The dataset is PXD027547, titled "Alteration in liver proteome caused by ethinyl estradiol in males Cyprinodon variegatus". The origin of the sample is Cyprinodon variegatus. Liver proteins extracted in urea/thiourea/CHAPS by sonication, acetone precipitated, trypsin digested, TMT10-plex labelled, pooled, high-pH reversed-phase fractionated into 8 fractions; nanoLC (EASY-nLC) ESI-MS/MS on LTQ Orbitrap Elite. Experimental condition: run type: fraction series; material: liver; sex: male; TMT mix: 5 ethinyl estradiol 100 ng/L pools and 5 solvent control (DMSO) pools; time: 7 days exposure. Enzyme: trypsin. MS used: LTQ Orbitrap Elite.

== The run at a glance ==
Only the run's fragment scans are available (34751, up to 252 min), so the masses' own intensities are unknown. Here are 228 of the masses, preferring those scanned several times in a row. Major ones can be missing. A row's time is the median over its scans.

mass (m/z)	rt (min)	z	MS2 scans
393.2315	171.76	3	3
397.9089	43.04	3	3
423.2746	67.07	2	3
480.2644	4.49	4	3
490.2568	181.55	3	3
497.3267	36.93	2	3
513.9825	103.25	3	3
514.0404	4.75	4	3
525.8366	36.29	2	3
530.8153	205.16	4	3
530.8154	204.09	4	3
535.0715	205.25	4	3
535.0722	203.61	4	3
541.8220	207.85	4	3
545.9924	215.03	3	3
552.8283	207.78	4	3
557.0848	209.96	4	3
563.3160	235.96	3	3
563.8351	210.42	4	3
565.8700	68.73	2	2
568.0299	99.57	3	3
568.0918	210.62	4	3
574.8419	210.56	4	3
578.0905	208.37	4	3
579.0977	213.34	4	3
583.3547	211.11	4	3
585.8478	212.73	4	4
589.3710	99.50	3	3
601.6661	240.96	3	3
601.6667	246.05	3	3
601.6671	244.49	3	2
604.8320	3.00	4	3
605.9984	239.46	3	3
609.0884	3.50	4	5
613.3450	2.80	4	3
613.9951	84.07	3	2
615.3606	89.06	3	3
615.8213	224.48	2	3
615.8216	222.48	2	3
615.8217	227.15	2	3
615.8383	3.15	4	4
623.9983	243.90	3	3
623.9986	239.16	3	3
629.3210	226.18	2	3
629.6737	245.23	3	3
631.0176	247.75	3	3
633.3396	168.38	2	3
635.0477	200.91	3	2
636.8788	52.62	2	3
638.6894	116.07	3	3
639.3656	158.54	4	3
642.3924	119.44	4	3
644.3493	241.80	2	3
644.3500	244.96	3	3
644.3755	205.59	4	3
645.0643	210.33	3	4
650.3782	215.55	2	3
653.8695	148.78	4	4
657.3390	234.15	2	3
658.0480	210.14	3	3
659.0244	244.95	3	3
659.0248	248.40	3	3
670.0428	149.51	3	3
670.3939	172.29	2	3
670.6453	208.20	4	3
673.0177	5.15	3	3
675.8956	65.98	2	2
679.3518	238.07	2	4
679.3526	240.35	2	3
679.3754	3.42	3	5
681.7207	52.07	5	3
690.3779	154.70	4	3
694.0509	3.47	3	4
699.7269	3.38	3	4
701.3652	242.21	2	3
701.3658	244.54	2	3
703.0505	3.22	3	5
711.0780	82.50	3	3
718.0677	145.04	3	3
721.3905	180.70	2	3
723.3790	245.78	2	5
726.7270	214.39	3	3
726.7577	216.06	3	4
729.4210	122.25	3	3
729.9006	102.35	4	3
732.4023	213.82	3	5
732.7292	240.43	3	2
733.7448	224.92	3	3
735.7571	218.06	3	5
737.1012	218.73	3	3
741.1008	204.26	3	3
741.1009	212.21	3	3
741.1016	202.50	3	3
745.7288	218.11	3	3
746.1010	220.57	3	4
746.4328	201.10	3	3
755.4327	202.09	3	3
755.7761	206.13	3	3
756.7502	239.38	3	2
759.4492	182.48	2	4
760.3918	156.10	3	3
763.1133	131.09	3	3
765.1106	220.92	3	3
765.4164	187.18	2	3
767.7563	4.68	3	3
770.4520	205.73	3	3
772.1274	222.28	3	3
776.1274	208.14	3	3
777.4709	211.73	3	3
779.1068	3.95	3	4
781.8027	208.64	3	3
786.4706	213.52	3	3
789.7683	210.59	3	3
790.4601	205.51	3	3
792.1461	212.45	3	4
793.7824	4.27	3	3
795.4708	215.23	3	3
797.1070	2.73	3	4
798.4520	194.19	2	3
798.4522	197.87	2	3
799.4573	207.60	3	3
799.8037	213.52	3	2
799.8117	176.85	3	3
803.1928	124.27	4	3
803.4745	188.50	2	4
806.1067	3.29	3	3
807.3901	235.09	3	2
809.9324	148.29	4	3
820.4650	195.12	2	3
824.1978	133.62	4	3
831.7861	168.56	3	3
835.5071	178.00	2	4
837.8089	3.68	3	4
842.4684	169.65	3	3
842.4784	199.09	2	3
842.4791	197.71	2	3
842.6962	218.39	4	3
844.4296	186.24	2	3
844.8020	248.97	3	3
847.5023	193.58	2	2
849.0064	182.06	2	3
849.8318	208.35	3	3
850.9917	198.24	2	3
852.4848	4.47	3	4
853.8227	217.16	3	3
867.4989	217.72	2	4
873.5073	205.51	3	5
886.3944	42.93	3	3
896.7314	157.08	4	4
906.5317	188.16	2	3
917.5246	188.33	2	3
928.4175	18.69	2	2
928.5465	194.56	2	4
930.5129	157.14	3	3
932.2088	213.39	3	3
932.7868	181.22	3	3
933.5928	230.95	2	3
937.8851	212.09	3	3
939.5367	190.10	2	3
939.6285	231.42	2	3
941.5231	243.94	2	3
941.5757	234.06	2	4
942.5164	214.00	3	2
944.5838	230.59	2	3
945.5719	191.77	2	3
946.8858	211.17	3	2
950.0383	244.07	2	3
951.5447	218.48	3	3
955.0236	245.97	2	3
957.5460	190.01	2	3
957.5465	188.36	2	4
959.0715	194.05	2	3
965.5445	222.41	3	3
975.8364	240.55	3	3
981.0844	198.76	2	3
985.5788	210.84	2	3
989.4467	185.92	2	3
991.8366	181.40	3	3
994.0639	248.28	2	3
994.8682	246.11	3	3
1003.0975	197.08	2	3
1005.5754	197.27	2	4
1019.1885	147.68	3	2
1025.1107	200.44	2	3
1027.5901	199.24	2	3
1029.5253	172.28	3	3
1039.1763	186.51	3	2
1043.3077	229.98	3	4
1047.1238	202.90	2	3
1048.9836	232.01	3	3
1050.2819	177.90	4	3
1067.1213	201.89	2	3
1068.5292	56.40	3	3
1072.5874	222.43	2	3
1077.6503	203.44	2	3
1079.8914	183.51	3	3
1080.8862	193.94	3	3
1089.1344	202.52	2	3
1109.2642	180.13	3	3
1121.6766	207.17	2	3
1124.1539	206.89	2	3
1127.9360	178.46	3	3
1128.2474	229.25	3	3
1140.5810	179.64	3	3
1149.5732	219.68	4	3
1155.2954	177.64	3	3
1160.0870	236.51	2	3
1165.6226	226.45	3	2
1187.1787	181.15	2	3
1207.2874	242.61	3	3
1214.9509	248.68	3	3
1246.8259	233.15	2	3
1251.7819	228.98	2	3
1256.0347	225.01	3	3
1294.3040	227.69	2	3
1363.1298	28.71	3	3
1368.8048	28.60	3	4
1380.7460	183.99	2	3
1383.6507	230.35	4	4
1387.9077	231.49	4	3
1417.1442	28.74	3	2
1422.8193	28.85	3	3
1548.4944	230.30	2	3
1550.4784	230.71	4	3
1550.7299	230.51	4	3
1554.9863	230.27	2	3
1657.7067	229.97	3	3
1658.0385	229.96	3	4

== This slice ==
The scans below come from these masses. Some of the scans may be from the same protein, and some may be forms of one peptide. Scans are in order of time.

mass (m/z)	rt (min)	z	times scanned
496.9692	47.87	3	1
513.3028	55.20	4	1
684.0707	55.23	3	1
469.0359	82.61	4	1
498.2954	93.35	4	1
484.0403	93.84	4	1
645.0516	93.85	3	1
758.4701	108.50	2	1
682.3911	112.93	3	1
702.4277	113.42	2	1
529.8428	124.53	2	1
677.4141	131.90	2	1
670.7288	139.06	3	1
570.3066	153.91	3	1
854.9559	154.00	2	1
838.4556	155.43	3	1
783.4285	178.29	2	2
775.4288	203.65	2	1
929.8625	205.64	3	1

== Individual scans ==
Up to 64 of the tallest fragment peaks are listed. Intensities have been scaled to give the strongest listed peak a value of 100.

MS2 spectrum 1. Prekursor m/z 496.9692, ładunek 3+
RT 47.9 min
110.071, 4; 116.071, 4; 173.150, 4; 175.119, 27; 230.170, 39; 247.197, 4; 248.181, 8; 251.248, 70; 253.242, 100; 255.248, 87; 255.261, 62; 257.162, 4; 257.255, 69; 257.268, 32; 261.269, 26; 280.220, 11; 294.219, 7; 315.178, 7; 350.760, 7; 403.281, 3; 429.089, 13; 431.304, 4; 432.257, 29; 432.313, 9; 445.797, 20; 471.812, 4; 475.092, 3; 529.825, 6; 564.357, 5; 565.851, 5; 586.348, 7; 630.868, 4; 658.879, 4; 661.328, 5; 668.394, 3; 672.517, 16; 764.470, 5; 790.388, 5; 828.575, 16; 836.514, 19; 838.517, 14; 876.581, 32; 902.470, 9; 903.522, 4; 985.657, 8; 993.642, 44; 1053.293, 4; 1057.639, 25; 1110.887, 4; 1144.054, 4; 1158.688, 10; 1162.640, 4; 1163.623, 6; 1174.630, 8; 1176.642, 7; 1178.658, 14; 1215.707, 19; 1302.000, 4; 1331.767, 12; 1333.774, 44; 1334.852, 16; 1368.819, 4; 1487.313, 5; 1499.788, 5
Peptide candidates:
* [TMT6plex]-K[TMT6plex]IQNDTGVR (very high)
Source protein: Far upstream element (FUSE) binding protein 1 (A0A3Q2FW85)
Peaks accounted for:
* 175.119 = y1
* 432.257 = y4
* 661.328 = y6
* 902.470 = y8
* 294.219 = b1++
* 350.760 = b2++
* 828.575 = b3
* 471.812 = b4++
* 1057.639 = b5
* 1158.688 = b6
* 1215.707 = b7
* 257.162 = y2-NH3
* 672.517 = a2
* 230.170 = intact tag

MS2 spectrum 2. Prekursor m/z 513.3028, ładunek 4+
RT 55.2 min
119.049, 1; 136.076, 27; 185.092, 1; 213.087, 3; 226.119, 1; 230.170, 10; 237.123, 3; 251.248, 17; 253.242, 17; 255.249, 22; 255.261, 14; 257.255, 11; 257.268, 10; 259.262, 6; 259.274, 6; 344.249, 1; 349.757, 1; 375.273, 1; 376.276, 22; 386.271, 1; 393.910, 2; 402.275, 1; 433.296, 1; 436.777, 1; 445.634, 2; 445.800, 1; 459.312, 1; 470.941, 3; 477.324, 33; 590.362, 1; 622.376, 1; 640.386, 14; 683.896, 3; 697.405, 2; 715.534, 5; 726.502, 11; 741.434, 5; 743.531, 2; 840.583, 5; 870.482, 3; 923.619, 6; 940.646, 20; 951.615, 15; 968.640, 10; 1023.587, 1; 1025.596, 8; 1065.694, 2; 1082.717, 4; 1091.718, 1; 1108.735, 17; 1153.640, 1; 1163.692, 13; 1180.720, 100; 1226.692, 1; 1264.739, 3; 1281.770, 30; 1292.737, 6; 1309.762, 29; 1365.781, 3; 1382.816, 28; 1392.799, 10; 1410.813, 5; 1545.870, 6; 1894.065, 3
Peptide candidates:
* [TMT6plex]-RK[TMT6plex]PQPDETYTK[TMT6plex] (very high)
Source protein: Glutathione S-transferase (A0A3Q2GP25)
Peaks accounted for:
* 376.276 = y1
* 477.324 = y2
* 640.386 = y3
* 741.434 = y4
* 870.482 = y5
* 386.271 = b1
* 743.531 = b2
* 840.583 = b3
* 968.640 = b4
* 1065.694 = b5
* 1180.720 = b6
* 1309.762 = b7
* 1410.813 = b8
* 470.941 = b8+++
* 459.312 = y2-H2O
* 622.376 = y3-H2O
* 726.502 = b2-NH3
* 951.615 = b4-NH3
* 1163.692 = b6-NH3
* 1292.737 = b7-NH3
* 1392.799 = b8-H2O
* 715.534 = a2
* 940.646 = a4
* 1281.770 = a7
* 1382.816 = a8
* 1025.596 = precursor++
* 185.092 = int(PD-CO)
* 213.087 = int(PD)
* 226.119 = int(PQ)
* 136.076 = imm(Y)
* 230.170 = intact tag

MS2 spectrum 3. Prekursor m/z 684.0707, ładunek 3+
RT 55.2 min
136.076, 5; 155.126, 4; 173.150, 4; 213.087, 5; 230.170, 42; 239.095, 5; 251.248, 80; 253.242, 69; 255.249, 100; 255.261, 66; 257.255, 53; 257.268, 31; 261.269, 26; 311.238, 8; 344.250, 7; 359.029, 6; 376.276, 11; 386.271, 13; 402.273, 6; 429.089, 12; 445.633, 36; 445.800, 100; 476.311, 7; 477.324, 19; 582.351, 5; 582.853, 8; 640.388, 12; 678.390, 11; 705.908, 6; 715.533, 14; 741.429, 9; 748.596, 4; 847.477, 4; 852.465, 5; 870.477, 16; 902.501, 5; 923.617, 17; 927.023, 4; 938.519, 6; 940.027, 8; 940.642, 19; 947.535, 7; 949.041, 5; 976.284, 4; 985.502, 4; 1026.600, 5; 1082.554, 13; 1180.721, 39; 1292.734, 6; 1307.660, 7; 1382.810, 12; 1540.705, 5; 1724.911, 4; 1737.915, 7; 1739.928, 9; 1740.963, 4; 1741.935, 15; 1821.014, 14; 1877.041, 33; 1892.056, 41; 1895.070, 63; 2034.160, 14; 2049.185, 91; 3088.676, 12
The same neutral mass as scan 2, at another charge and at about the same time. The peaks in common include scan 2's b1, b6, y1, y2, y3, y4 and y5.
Peptide candidates:
* [TMT6plex]-RK[TMT6plex]PQPDETYTK[TMT6plex] (very high)
Source protein: Glutathione S-transferase (A0A3Q2GP25)
Peaks accounted for:
* 376.276 = y1
* 477.324 = y2
* 640.388 = y3
* 741.429 = y4
* 870.477 = y5
* 985.502 = y6
* 1082.554 = y7
* 1307.660 = y9
* 386.271 = b1
* 1180.721 = b6
* 705.908 = b8++
* 852.465 = y5-H2O
* 476.311 = b4-NH3++
* 582.351 = b6-NH3++
* 1292.734 = b7-NH3
* 715.533 = a2
* 678.390 = precursor-NH3+++
* 136.076 = imm(Y)
* 230.170 = intact tag

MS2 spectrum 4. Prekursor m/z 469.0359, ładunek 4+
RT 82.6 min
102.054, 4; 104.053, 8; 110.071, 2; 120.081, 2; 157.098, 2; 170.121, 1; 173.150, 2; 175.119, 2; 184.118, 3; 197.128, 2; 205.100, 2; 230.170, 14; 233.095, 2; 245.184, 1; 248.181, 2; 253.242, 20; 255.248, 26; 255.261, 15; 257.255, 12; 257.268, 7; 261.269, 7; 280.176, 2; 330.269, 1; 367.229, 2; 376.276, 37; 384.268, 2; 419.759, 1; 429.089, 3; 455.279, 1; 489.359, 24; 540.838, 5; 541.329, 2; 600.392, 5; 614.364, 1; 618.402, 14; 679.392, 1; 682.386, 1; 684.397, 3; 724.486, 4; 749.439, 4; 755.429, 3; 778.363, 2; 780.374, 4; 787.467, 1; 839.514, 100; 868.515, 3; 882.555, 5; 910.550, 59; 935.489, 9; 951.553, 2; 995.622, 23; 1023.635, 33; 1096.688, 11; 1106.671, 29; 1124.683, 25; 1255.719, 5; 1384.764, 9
Peptide candidates:
* [TMT6plex]-HK[TMT6plex]DALTMELK[TMT6plex] (very high)
Source protein: Glutathione S-transferase rho (A0A3Q2D2X7)
Peaks accounted for:
* 376.276 = y1
* 489.359 = y2
* 245.184 = y2++
* 618.402 = y3
* 749.439 = y4
* 367.229 = b1
* 184.118 = b1++
* 724.486 = b2
* 839.514 = b3
* 910.550 = b4
* 1023.635 = b5
* 1124.683 = b6
* 1255.719 = b7
* 1384.764 = b8
* 600.392 = y3-H2O
* 1106.671 = b6-H2O
* 882.555 = a4
* 1096.688 = a6
* 205.100 = int(TM-CO)
* 233.095 = int(TM)
* 102.054 = imm(E)
* 104.053 = imm(M)
* 110.071 = imm(H)
* 230.170 = intact tag

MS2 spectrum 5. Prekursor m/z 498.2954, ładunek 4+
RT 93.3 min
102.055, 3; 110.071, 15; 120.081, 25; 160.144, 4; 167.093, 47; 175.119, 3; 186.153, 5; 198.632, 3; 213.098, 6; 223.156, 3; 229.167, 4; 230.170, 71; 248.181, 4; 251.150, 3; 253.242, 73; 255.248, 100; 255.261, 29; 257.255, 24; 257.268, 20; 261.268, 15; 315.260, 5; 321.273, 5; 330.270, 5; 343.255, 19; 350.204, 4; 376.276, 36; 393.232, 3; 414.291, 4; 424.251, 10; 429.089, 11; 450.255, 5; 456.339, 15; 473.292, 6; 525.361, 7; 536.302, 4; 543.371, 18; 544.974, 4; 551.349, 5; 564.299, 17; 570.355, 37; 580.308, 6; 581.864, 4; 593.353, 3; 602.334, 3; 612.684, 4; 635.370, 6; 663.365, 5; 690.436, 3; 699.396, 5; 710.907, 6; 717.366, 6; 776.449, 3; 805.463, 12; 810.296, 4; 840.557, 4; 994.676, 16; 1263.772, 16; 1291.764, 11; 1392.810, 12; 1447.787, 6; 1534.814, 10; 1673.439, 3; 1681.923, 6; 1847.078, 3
Peptide candidates:
* [TMT6plex]-LLSFDK[TMT6plex]EEH[Carbamidomethyl]K[TMT6plex] (high)
Source protein: Glutathione S-transferase rho (A0A3Q2D2X7)
Peaks accounted for:
* 376.276 = y1
* 570.355 = y2
* 699.396 = y3
* 350.204 = y3++
* 593.353 = y5++
* 1447.787 = y7
* 1534.814 = y8
* 343.255 = b1
* 456.339 = b2
* 543.371 = b3
* 690.436 = b4
* 805.463 = b5
* 581.864 = b6++
* 1291.764 = b7
* 710.907 = b8++
* 525.361 = b3-H2O
* 315.260 = a1
* 1263.772 = a7
* 602.334 = int(DK[TMT6plex]E)
* 102.055 = imm(E)
* 110.071 = imm(H)
* 120.081 = imm(F)
* 230.170 = intact tag

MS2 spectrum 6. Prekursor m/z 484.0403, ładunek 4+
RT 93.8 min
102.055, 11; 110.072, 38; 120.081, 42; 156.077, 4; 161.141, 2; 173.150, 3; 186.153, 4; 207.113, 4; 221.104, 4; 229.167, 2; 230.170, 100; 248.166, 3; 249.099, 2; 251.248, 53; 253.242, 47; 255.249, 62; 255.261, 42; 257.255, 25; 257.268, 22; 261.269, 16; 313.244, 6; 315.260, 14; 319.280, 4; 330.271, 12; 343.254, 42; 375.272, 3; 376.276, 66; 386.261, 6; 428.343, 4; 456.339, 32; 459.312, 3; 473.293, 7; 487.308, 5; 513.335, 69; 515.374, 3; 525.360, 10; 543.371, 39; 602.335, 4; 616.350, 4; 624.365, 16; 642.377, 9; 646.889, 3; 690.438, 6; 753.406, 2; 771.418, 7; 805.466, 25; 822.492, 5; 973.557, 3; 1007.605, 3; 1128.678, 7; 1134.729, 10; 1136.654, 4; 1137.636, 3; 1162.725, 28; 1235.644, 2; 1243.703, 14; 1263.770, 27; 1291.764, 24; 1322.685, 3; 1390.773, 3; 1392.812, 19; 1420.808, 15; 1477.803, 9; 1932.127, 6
Compared with scan 5, this peptide measures about 57.02 Da lighter. The peaks in common include scan 5's b1, b2, b3, b4, b5, b7 and y1. Moved by the same mass: that scan's y2 to 513.335, y3 to 642.377, y7 to 1390.773, y8 to 1477.803.
Peptide candidates:
* [TMT6plex]-LLSFDK[TMT6plex]EEHK[TMT6plex] (very high)
Source protein: Glutathione S-transferase rho (A0A3Q2D2X7)
Peaks accounted for:
* 376.276 = y1
* 513.335 = y2
* 642.377 = y3
* 771.418 = y4
* 1128.678 = y5
* 1243.703 = y6
* 1390.773 = y7
* 1477.803 = y8
* 343.254 = b1
* 456.339 = b2
* 543.371 = b3
* 690.438 = b4
* 805.466 = b5
* 1162.725 = b6
* 1291.764 = b7
* 1420.808 = b8
* 624.365 = y3-H2O
* 753.406 = y4-H2O
* 525.360 = b3-H2O
* 315.260 = a1
* 428.343 = a2
* 515.374 = a3
* 1134.729 = a6
* 1263.770 = a7
* 1392.812 = a8
* 459.312 = int(K[TMT6plex]E-CO)
* 473.293 = int(DK[TMT6plex])
* 487.308 = int(K[TMT6plex]E)
* 602.335 = int(DK[TMT6plex]E)
* 616.350 = int(K[TMT6plex]EE)
* 102.055 = imm(E)
* 110.072 = imm(H)
* 120.081 = imm(F)
* 230.170 = intact tag

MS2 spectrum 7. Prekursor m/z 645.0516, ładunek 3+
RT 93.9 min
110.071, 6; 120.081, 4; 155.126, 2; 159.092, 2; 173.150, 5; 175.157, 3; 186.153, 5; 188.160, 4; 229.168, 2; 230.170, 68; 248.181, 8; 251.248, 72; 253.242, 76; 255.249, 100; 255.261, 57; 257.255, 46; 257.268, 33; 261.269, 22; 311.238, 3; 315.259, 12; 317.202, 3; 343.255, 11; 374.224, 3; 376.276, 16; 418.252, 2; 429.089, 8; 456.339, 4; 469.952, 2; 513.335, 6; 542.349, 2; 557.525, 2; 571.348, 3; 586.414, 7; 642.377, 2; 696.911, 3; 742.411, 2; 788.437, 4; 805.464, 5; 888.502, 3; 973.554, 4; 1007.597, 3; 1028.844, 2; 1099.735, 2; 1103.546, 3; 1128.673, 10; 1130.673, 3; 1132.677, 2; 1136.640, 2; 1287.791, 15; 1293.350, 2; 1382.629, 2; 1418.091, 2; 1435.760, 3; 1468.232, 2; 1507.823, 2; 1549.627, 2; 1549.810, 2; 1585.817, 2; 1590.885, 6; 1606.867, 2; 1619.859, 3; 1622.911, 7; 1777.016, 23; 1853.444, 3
Same neutral mass as scan 6, at another charge and at about the same time. Recurring here: scan 6's b1, b2, b5, y1, y2, y3 and y5.
Peptide candidates:
* [TMT6plex]-LLSFDK[TMT6plex]EEHK[TMT6plex] (high)
Source protein: Glutathione S-transferase rho (A0A3Q2D2X7)
Peaks accounted for:
* 376.276 = y1
* 513.335 = y2
* 642.377 = y3
* 1128.673 = y5
* 1590.885 = y9
* 343.255 = b1
* 456.339 = b2
* 805.464 = b5
* 315.259 = a1
* 110.071 = imm(H)
* 120.081 = imm(F)
* 230.170 = intact tag

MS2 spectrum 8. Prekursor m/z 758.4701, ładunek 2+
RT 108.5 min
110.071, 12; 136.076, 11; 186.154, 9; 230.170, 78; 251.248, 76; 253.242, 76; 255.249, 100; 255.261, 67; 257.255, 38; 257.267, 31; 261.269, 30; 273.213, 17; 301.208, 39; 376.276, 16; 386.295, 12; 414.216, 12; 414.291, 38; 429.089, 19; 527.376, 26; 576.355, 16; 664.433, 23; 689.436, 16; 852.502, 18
Peptide candidates:
* [TMT6plex]-AILHYIAEK[TMT6plex] (very high)
Source protein: Glutathione S-transferase (A0A3Q2GP25)
Peaks accounted for:
* 376.276 = y1
* 576.355 = y3
* 689.436 = y4
* 852.502 = y5
* 301.208 = b1
* 414.291 = b2
* 527.376 = b3
* 664.433 = b4
* 273.213 = a1
* 386.295 = a2
* 414.216 = int(LHY)
* 110.071 = imm(H)
* 136.076 = imm(Y)
* 230.170 = intact tag

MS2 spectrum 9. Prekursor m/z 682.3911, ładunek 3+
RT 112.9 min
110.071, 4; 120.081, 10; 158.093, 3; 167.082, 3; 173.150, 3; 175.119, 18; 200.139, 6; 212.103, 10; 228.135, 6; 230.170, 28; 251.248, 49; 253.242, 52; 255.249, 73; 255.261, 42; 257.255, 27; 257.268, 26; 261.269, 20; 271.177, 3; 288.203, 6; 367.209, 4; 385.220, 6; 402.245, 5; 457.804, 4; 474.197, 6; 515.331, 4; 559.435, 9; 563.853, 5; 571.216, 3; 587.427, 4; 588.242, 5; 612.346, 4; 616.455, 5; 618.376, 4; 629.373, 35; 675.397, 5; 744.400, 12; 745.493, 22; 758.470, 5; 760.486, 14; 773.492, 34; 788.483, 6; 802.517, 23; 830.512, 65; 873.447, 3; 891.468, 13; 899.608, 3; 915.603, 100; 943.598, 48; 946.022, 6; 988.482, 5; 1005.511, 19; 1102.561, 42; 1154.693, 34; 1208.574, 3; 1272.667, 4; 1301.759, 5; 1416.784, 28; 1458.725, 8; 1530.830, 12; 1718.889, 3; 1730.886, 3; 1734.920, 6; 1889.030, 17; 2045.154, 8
Peptide candidates:
* [TMT6plex]-K[TMT6plex]GEGLPNFDNINIR (very high)
Source protein: DnaJ homolog subfamily B member 11 (A0A3Q2FRQ4)
Peaks accounted for:
* 175.119 = y1
* 288.203 = y2
* 402.245 = y3
* 515.331 = y4
* 629.373 = y5
* 744.400 = y6
* 891.468 = y7
* 1005.511 = y8
* 1102.561 = y9
* 1272.667 = y11
* 1458.725 = y13
* 587.427 = b1
* 773.492 = b3
* 830.512 = b4
* 943.598 = b5
* 1154.693 = b7
* 1301.759 = b8
* 1416.784 = b9
* 1530.830 = b10
* 158.093 = y1-NH3
* 271.177 = y2-NH3
* 385.220 = y3-NH3
* 612.346 = y5-NH3
* 988.482 = y8-NH3
* 559.435 = a1
* 616.455 = a2
* 745.493 = a3
* 802.517 = a4
* 915.603 = a5
* 2045.154 = precursor
* 200.139 = int(NI-CO)
* 212.103 = int(PN)
* 228.135 = int(NI)
* 474.197 = int(PNFD)
* 588.242 = int(PNFDN)
* 120.081 = imm(F)
* 230.170 = intact tag

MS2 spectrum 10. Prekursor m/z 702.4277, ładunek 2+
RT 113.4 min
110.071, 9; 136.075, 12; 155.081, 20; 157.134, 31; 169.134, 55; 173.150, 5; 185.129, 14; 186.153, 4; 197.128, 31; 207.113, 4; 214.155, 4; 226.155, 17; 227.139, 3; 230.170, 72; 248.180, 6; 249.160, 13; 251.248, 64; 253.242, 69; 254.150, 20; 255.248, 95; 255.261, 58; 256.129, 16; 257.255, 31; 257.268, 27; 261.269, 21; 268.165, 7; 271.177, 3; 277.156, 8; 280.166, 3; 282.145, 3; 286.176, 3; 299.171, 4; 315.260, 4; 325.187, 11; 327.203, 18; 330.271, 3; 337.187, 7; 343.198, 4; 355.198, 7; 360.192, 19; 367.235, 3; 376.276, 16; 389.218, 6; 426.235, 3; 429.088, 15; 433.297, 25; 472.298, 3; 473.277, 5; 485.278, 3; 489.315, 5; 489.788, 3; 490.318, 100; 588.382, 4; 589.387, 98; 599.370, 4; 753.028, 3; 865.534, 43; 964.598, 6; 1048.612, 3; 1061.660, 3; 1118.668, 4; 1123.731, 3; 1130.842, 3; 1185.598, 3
Peptide candidates:
* ALTGPVYLVGGK[TMT6plex] (very high)
Source protein: Glutathione S-transferase (A0A3Q2GP25)
Peaks accounted for:
* 376.276 = y1
* 433.297 = y2
* 490.318 = y3
* 589.387 = y4
* 865.534 = y6
* 964.598 = y7
* 1061.660 = y8
* 1118.668 = y9
* 185.129 = b2
* 286.176 = b3
* 343.198 = b4
* 268.165 = b3-H2O
* 325.187 = b4-H2O
* 157.134 = a2
* 254.150 = int(GPV)
* 256.129 = int(TGP)
* 327.203 = int(LVGG)
* 355.198 = int(TGPV)
* 360.192 = int(PVY)
* 473.277 = int(PVYL)
* 136.075 = imm(Y)
* 230.170 = intact tag

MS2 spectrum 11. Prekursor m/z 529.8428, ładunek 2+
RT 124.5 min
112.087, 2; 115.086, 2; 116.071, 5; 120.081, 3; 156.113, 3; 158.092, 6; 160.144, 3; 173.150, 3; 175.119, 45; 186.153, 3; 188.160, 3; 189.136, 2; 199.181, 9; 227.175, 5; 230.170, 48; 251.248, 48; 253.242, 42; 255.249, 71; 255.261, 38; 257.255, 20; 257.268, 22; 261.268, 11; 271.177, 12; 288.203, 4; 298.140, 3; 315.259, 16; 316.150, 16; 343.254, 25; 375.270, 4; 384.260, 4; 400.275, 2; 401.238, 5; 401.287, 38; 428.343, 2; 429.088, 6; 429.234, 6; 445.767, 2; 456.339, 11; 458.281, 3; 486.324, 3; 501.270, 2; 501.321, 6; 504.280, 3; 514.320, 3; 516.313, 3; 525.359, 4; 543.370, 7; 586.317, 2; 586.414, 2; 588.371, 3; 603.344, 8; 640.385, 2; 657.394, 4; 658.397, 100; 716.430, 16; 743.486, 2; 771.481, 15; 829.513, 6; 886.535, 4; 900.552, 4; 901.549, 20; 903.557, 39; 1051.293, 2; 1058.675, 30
Peptide candidates:
* [TMT6plex]-IISDLLR (moderate)
* [TMT6plex]-LISDIIR (very low)
Source protein: Far upstream element (FUSE) binding protein 1 (A0A3Q2FW85)
Peaks accounted for, taking the likeliest candidate:
* 175.119 = y1
* 288.203 = y2
* 401.287 = y3
* 516.313 = y4
* 603.344 = y5
* 716.430 = y6
* 343.254 = b1
* 456.339 = b2
* 543.370 = b3
* 658.397 = b4
* 771.481 = b5
* 158.092 = y1-NH3
* 271.177 = y2-NH3
* 384.260 = y3-NH3
* 586.317 = y5-NH3
* 525.359 = b3-H2O
* 640.385 = b4-H2O
* 315.259 = a1
* 428.343 = a2
* 743.486 = a5
* 1058.675 = precursor
* 298.140 = int(ISD-H2O)
* 316.150 = int(ISD)
* 429.234 = int(ISDL)
* 112.087 = imm(R-NH3)
* 230.170 = intact tag

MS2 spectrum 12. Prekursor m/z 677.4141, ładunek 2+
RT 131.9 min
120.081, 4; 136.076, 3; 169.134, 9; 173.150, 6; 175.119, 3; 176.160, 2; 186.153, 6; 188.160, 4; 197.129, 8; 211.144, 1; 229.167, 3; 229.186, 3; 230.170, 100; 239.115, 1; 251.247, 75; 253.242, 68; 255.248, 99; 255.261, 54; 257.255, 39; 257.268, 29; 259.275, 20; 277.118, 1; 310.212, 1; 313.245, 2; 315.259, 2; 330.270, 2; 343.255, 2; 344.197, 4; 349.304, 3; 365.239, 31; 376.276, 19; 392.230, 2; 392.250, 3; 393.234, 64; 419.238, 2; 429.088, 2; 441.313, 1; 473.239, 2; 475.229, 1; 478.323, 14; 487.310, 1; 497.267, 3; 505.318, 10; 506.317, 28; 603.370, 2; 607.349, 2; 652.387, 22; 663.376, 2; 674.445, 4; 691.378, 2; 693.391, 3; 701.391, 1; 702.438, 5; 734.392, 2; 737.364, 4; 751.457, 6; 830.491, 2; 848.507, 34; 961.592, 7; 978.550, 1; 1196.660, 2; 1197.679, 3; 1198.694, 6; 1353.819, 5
Peptide candidates:
* [TMT6plex]-YLPVFEK[TMT6plex] (very high)
Source protein: Glutathione S-transferase (A0A3Q2GP25)
Peaks accounted for:
* 376.276 = y1
* 505.318 = y2
* 652.387 = y3
* 751.457 = y4
* 848.507 = y5
* 961.592 = y6
* 393.234 = b1
* 506.317 = b2
* 603.370 = b3
* 702.438 = b4
* 978.550 = b6
* 487.310 = y2-H2O
* 830.491 = y5-H2O
* 365.239 = a1
* 478.323 = a2
* 674.445 = a4
* 1353.819 = precursor
* 310.212 = int(LPV)
* 344.197 = int(PVF)
* 473.239 = int(PVFE)
* 120.081 = imm(F)
* 136.076 = imm(Y)
* 230.170 = intact tag

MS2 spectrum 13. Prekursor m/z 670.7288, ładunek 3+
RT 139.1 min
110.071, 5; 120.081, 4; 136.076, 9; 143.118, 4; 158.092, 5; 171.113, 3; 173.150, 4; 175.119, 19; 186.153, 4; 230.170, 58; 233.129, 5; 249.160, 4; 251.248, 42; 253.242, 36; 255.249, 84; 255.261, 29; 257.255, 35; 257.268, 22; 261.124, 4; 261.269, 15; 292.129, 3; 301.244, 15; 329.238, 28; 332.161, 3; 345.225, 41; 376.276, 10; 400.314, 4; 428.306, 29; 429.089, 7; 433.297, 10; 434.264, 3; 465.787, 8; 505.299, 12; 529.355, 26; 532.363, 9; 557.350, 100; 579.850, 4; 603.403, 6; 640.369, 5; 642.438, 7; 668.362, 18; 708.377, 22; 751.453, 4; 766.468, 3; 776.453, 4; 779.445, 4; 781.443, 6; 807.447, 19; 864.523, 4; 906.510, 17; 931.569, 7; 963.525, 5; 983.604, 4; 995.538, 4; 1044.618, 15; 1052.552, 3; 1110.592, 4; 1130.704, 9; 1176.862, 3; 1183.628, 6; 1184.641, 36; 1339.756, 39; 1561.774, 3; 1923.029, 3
Peptide candidates:
* [TMT6plex]-YVSEVVIGAPYAVGK[TMT6plex] (high)
Source protein: ethanolamine-phosphate cytidylyltransferase (A0A3Q2E299)
Peaks accounted for:
* 376.276 = y1
* 433.297 = y2
* 532.363 = y3
* 603.403 = y4
* 766.468 = y5
* 708.377 = b4
* 807.447 = b5
* 906.510 = b6
* 779.445 = a5
* 136.076 = imm(Y)
* 230.170 = intact tag

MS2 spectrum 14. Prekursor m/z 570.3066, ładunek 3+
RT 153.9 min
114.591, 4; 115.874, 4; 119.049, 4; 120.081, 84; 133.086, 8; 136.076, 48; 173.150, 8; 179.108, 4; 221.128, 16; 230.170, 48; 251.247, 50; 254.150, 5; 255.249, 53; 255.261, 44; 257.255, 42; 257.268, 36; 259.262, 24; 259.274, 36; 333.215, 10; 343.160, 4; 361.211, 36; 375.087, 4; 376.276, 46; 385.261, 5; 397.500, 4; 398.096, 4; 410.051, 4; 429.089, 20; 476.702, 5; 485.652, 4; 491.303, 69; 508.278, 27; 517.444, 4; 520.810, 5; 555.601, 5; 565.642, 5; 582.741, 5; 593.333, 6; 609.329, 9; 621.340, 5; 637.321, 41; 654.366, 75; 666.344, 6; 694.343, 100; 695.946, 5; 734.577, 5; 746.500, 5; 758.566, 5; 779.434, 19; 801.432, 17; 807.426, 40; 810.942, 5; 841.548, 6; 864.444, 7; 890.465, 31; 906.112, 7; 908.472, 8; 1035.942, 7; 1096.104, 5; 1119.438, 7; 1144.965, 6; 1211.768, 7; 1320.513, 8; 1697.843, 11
Peptide candidates:
* [TMT6plex]-MFEGLTFYDK[TMT6plex] (very high)
Source protein: Glutathione S-transferase rho (A0A3Q2D2X7)
Peaks accounted for:
* 376.276 = y1
* 491.303 = y2
* 654.366 = y3
* 801.432 = y4
* 361.211 = b1
* 508.278 = b2
* 637.321 = b3
* 694.343 = b4
* 807.426 = b5
* 908.472 = b6
* 666.344 = y9-NH3++
* 890.465 = b6-H2O
* 333.215 = a1
* 609.329 = a3
* 779.434 = a5
* 120.081 = imm(F)
* 136.076 = imm(Y)
* 230.170 = intact tag

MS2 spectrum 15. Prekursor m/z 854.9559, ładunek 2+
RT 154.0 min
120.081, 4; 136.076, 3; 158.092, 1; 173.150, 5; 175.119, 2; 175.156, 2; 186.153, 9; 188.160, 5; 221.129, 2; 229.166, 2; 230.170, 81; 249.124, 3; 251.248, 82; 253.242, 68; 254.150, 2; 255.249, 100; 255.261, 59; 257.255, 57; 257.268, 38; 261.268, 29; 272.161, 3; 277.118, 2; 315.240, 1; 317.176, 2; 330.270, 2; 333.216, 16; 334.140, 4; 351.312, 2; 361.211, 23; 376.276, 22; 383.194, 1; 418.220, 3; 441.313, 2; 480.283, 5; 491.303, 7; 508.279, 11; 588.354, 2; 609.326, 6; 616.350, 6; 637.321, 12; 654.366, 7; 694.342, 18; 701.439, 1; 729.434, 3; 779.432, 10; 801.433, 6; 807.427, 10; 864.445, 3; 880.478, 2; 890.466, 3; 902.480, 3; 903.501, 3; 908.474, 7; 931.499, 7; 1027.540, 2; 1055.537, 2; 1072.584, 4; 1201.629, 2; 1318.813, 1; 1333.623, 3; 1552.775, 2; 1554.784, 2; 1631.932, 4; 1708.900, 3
Same neutral mass as scan 14, in a different charge state and at about the same time. The peaks in common include that scan's b3, b4, b5, b6, y1, y2, y3 and y4.
Peptide candidates:
* [TMT6plex]-MFEGLTFYDK[TMT6plex] (very high)
Source protein: Glutathione S-transferase rho (A0A3Q2D2X7)
Peaks accounted for:
* 376.276 = y1
* 491.303 = y2
* 654.366 = y3
* 801.433 = y4
* 902.480 = y5
* 1072.584 = y7
* 1201.629 = y8
* 361.211 = b1
* 508.279 = b2
* 637.321 = b3
* 694.342 = b4
* 807.427 = b5
* 908.474 = b6
* 1055.537 = b7
* 1333.623 = b9
* 890.466 = b6-H2O
* 333.216 = a1
* 480.283 = a2
* 609.326 = a3
* 779.432 = a5
* 880.478 = a6
* 1708.900 = precursor
* 254.150 = int(GLT-H2O)
* 272.161 = int(GLT)
* 334.140 = int(FEG)
* 120.081 = imm(F)
* 136.076 = imm(Y)
* 230.170 = intact tag

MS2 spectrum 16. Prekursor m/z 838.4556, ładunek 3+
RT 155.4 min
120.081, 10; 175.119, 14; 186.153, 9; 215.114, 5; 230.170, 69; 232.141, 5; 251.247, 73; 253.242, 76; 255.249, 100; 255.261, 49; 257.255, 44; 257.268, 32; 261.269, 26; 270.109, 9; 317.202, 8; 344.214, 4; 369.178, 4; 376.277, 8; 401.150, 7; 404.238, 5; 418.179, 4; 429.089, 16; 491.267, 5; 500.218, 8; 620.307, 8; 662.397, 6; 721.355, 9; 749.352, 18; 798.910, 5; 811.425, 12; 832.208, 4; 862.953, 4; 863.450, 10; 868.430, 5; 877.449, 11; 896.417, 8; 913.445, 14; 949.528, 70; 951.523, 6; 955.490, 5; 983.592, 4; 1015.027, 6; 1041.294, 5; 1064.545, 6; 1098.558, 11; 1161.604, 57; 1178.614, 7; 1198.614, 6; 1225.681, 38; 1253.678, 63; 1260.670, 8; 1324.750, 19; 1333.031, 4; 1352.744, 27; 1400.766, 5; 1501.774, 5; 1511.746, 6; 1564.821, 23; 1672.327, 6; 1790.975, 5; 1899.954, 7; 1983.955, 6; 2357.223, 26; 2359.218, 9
Peptide candidates:
* [TMT6plex]-SSSEEFK[TMT6plex]VPDGMVGFIIGR (very high)
Source protein: Far upstream element (FUSE) binding protein 1 (A0A3Q2FW85)
Peaks accounted for:
* 175.119 = y1
* 232.141 = y2
* 662.397 = y6
* 949.528 = y9
* 1064.545 = y10
* 1161.604 = y11
* 1260.670 = y12
* 317.202 = b1
* 404.238 = b2
* 491.267 = b3
* 620.307 = b4
* 749.352 = b5
* 896.417 = b6
* 1253.678 = b7
* 1352.744 = b8
* 1564.821 = b10
* 811.425 = b11++
* 215.114 = y2-NH3
* 868.430 = b12-NH3++
* 721.355 = a5
* 1225.681 = a7
* 1324.750 = a8
* 270.109 = int(PDG)
* 369.178 = int(VPDG)
* 401.150 = int(PDGM)
* 500.218 = int(PDGMV)
* 120.081 = imm(F)
* 230.170 = intact tag

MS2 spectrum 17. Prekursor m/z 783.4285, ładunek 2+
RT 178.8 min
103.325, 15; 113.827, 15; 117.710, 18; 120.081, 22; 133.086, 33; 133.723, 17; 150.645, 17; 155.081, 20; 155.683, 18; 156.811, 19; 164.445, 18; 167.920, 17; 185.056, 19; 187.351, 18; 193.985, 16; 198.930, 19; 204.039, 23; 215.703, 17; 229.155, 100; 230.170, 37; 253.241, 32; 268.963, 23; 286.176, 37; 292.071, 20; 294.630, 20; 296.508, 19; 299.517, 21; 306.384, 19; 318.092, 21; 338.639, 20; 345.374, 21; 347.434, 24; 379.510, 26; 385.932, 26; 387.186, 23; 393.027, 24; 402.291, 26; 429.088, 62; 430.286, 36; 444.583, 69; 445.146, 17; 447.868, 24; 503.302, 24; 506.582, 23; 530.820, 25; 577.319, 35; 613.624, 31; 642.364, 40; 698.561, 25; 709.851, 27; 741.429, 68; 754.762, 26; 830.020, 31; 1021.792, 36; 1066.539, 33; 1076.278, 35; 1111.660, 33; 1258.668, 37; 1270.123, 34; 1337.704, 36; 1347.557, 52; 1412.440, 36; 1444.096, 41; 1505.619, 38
Peptide candidates:
* [TMT6plex]-TVM[Oxidation]EVFNITGPL (high)
Source protein: Glutathione S-transferase (A0A3Q2GP25)
Peaks accounted for:
* 229.155 = y2
* 286.176 = y3
* 430.286 = b2
* 577.319 = b3
* 1066.539 = b7
* 1337.704 = b10
* 642.364 = b4-CH4SO
* 741.429 = b5-CH4SO
* 402.291 = a2
* 120.081 = imm(F)
* 230.170 = intact tag

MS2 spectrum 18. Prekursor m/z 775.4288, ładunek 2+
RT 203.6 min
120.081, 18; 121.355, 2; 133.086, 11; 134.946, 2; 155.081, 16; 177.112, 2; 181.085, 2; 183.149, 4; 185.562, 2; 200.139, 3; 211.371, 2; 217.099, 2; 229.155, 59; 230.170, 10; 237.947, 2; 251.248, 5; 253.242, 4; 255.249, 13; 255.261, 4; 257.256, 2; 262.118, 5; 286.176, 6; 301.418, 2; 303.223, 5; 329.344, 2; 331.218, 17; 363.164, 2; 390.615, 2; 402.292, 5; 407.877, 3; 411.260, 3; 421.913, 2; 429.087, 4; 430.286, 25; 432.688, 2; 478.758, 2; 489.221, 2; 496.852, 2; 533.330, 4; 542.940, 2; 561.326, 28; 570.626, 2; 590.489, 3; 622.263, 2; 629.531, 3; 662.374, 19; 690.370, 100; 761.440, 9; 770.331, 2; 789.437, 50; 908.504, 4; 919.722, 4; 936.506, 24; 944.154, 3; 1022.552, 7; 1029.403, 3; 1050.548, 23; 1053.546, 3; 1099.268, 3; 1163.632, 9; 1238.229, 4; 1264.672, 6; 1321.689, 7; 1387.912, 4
Compared with scan 17, this peptide measures about 16.00 Da lighter. Shared peaks include that scan's b2, y2 and y3. Shifted by that mass: that scan's b3 to 561.326, b7 to 1050.548.
Peptide candidates:
* [TMT6plex]-TVMEVFNITGPL (very high)
Source protein: Glutathione S-transferase (A0A3Q2GP25)
Peaks accounted for:
* 229.155 = y2
* 286.176 = y3
* 331.218 = b1
* 430.286 = b2
* 561.326 = b3
* 690.370 = b4
* 789.437 = b5
* 936.506 = b6
* 1050.548 = b7
* 1163.632 = b8
* 1264.672 = b9
* 303.223 = a1
* 402.292 = a2
* 533.330 = a3
* 662.374 = a4
* 761.440 = a5
* 1022.552 = a7
* 155.081 = int(GP)
* 262.118 = int(FN)
* 120.081 = imm(F)
* 230.170 = intact tag

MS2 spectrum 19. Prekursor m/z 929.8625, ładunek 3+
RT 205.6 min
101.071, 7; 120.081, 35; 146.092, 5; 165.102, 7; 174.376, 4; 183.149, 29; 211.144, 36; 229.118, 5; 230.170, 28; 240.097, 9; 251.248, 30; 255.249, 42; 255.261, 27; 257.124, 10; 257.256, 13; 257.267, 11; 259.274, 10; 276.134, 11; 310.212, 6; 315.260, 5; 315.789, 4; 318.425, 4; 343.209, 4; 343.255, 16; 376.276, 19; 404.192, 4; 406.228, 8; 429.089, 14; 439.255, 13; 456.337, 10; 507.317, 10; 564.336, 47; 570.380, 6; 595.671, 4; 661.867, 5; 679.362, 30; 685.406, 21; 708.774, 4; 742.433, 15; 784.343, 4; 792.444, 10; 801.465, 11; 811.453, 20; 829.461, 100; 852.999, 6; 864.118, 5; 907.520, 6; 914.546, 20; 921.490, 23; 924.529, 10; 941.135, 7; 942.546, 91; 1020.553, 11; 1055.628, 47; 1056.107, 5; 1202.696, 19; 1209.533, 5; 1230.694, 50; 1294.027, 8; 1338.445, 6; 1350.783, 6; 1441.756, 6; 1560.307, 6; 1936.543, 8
Peptide candidates:
* [TMT6plex]-LLNDGSLLFQQVPLVEIDGMK[TMT6plex] (very high)
Source protein: Glutathione S-transferase (A0A3Q2GP25)
Peaks accounted for:
* 376.276 = y1
* 507.317 = y2
* 564.336 = y3
* 679.362 = y4
* 792.444 = y5
* 921.490 = y6
* 1020.553 = y7
* 1230.694 = y9
* 343.255 = b1
* 456.337 = b2
* 570.380 = b3
* 685.406 = b4
* 742.433 = b5
* 829.461 = b6
* 942.546 = b7
* 1055.628 = b8
* 1202.696 = b9
* 811.453 = b6-H2O
* 924.529 = b7-H2O
* 315.260 = a1
* 801.465 = a6
* 914.546 = a7
* 183.149 = int(PL-CO)
* 211.144 = int(PL)
* 229.118 = int(VE)
* 257.124 = int(QQ)
* 276.134 = int(FQ)
* 310.212 = int(VPL)
* 404.192 = int(FQQ)
* 439.255 = int(PLVE)
* 101.071 = imm(Q)
* 120.081 = imm(F)
* 230.170 = intact tag

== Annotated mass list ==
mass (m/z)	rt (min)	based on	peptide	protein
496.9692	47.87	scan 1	[TMT6plex]-K[TMT6plex]IQNDTGVR	Far upstream element (FUSE) binding protein 1 (A0A3Q2FW85)
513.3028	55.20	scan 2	[TMT6plex]-RK[TMT6plex]PQPDETYTK[TMT6plex]	Glutathione S-transferase (A0A3Q2GP25)
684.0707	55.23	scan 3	[TMT6plex]-RK[TMT6plex]PQPDETYTK[TMT6plex]	Glutathione S-transferase (A0A3Q2GP25)
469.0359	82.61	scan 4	[TMT6plex]-HK[TMT6plex]DALTMELK[TMT6plex]	Glutathione S-transferase rho (A0A3Q2D2X7)
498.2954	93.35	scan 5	[TMT6plex]-LLSFDK[TMT6plex]EEH[Carbamidomethyl]K[TMT6plex]	Glutathione S-transferase rho (A0A3Q2D2X7)
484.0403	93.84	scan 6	[TMT6plex]-LLSFDK[TMT6plex]EEHK[TMT6plex]	Glutathione S-transferase rho (A0A3Q2D2X7)
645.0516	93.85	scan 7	[TMT6plex]-LLSFDK[TMT6plex]EEHK[TMT6plex]	Glutathione S-transferase rho (A0A3Q2D2X7)
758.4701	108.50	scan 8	[TMT6plex]-AILHYIAEK[TMT6plex]	Glutathione S-transferase (A0A3Q2GP25)
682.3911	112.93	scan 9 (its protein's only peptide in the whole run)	[TMT6plex]-K[TMT6plex]GEGLPNFDNINIR	DnaJ homolog subfamily B member 11 (A0A3Q2FRQ4) (rests on one peptide)
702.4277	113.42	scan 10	ALTGPVYLVGGK[TMT6plex]	Glutathione S-transferase (A0A3Q2GP25)
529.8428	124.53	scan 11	[TMT6plex]-IISDLLR (I or L uncertain)	Far upstream element (FUSE) binding protein 1 (A0A3Q2FW85)
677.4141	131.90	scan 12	[TMT6plex]-YLPVFEK[TMT6plex]	Glutathione S-transferase (A0A3Q2GP25)
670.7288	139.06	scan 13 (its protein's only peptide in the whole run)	[TMT6plex]-YVSEVVIGAPYAVGK[TMT6plex]	ethanolamine-phosphate cytidylyltransferase (A0A3Q2E299) (rests on one peptide)
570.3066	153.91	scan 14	[TMT6plex]-MFEGLTFYDK[TMT6plex]	Glutathione S-transferase rho (A0A3Q2D2X7)
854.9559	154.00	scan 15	[TMT6plex]-MFEGLTFYDK[TMT6plex]	Glutathione S-transferase rho (A0A3Q2D2X7)
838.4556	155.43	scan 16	[TMT6plex]-SSSEEFK[TMT6plex]VPDGMVGFIIGR	Far upstream element (FUSE) binding protein 1 (A0A3Q2FW85)
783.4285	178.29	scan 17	[TMT6plex]-TVM[Oxidation]EVFNITGPL	Glutathione S-transferase (A0A3Q2GP25)
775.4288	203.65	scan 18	[TMT6plex]-TVMEVFNITGPL	Glutathione S-transferase (A0A3Q2GP25)
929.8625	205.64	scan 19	[TMT6plex]-LLNDGSLLFQQVPLVEIDGMK[TMT6plex]	Glutathione S-transferase (A0A3Q2GP25)

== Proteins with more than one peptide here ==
- Scans 1, 11 and 16: 3 peptides of Far upstream element (FUSE) binding protein 1 (A0A3Q2FW85). These scans cover residues 87-105, 286-294 and 324-330 of its 656 residues.
- Scans 2, 3, 8, 10, 12, 17, 18 and 19: 6 peptides of Glutathione S-transferase (A0A3Q2GP25). These scans cover residues 44-64, 70-78, 130-148 and 200-222 of its 222 residues.
- Scans 4, 5, 6, 7, 14 and 15: 3 peptides of Glutathione S-transferase rho (A0A3Q2D2X7). These scans cover residues 35-44, 103-112 and 136-145 of its 226 residues.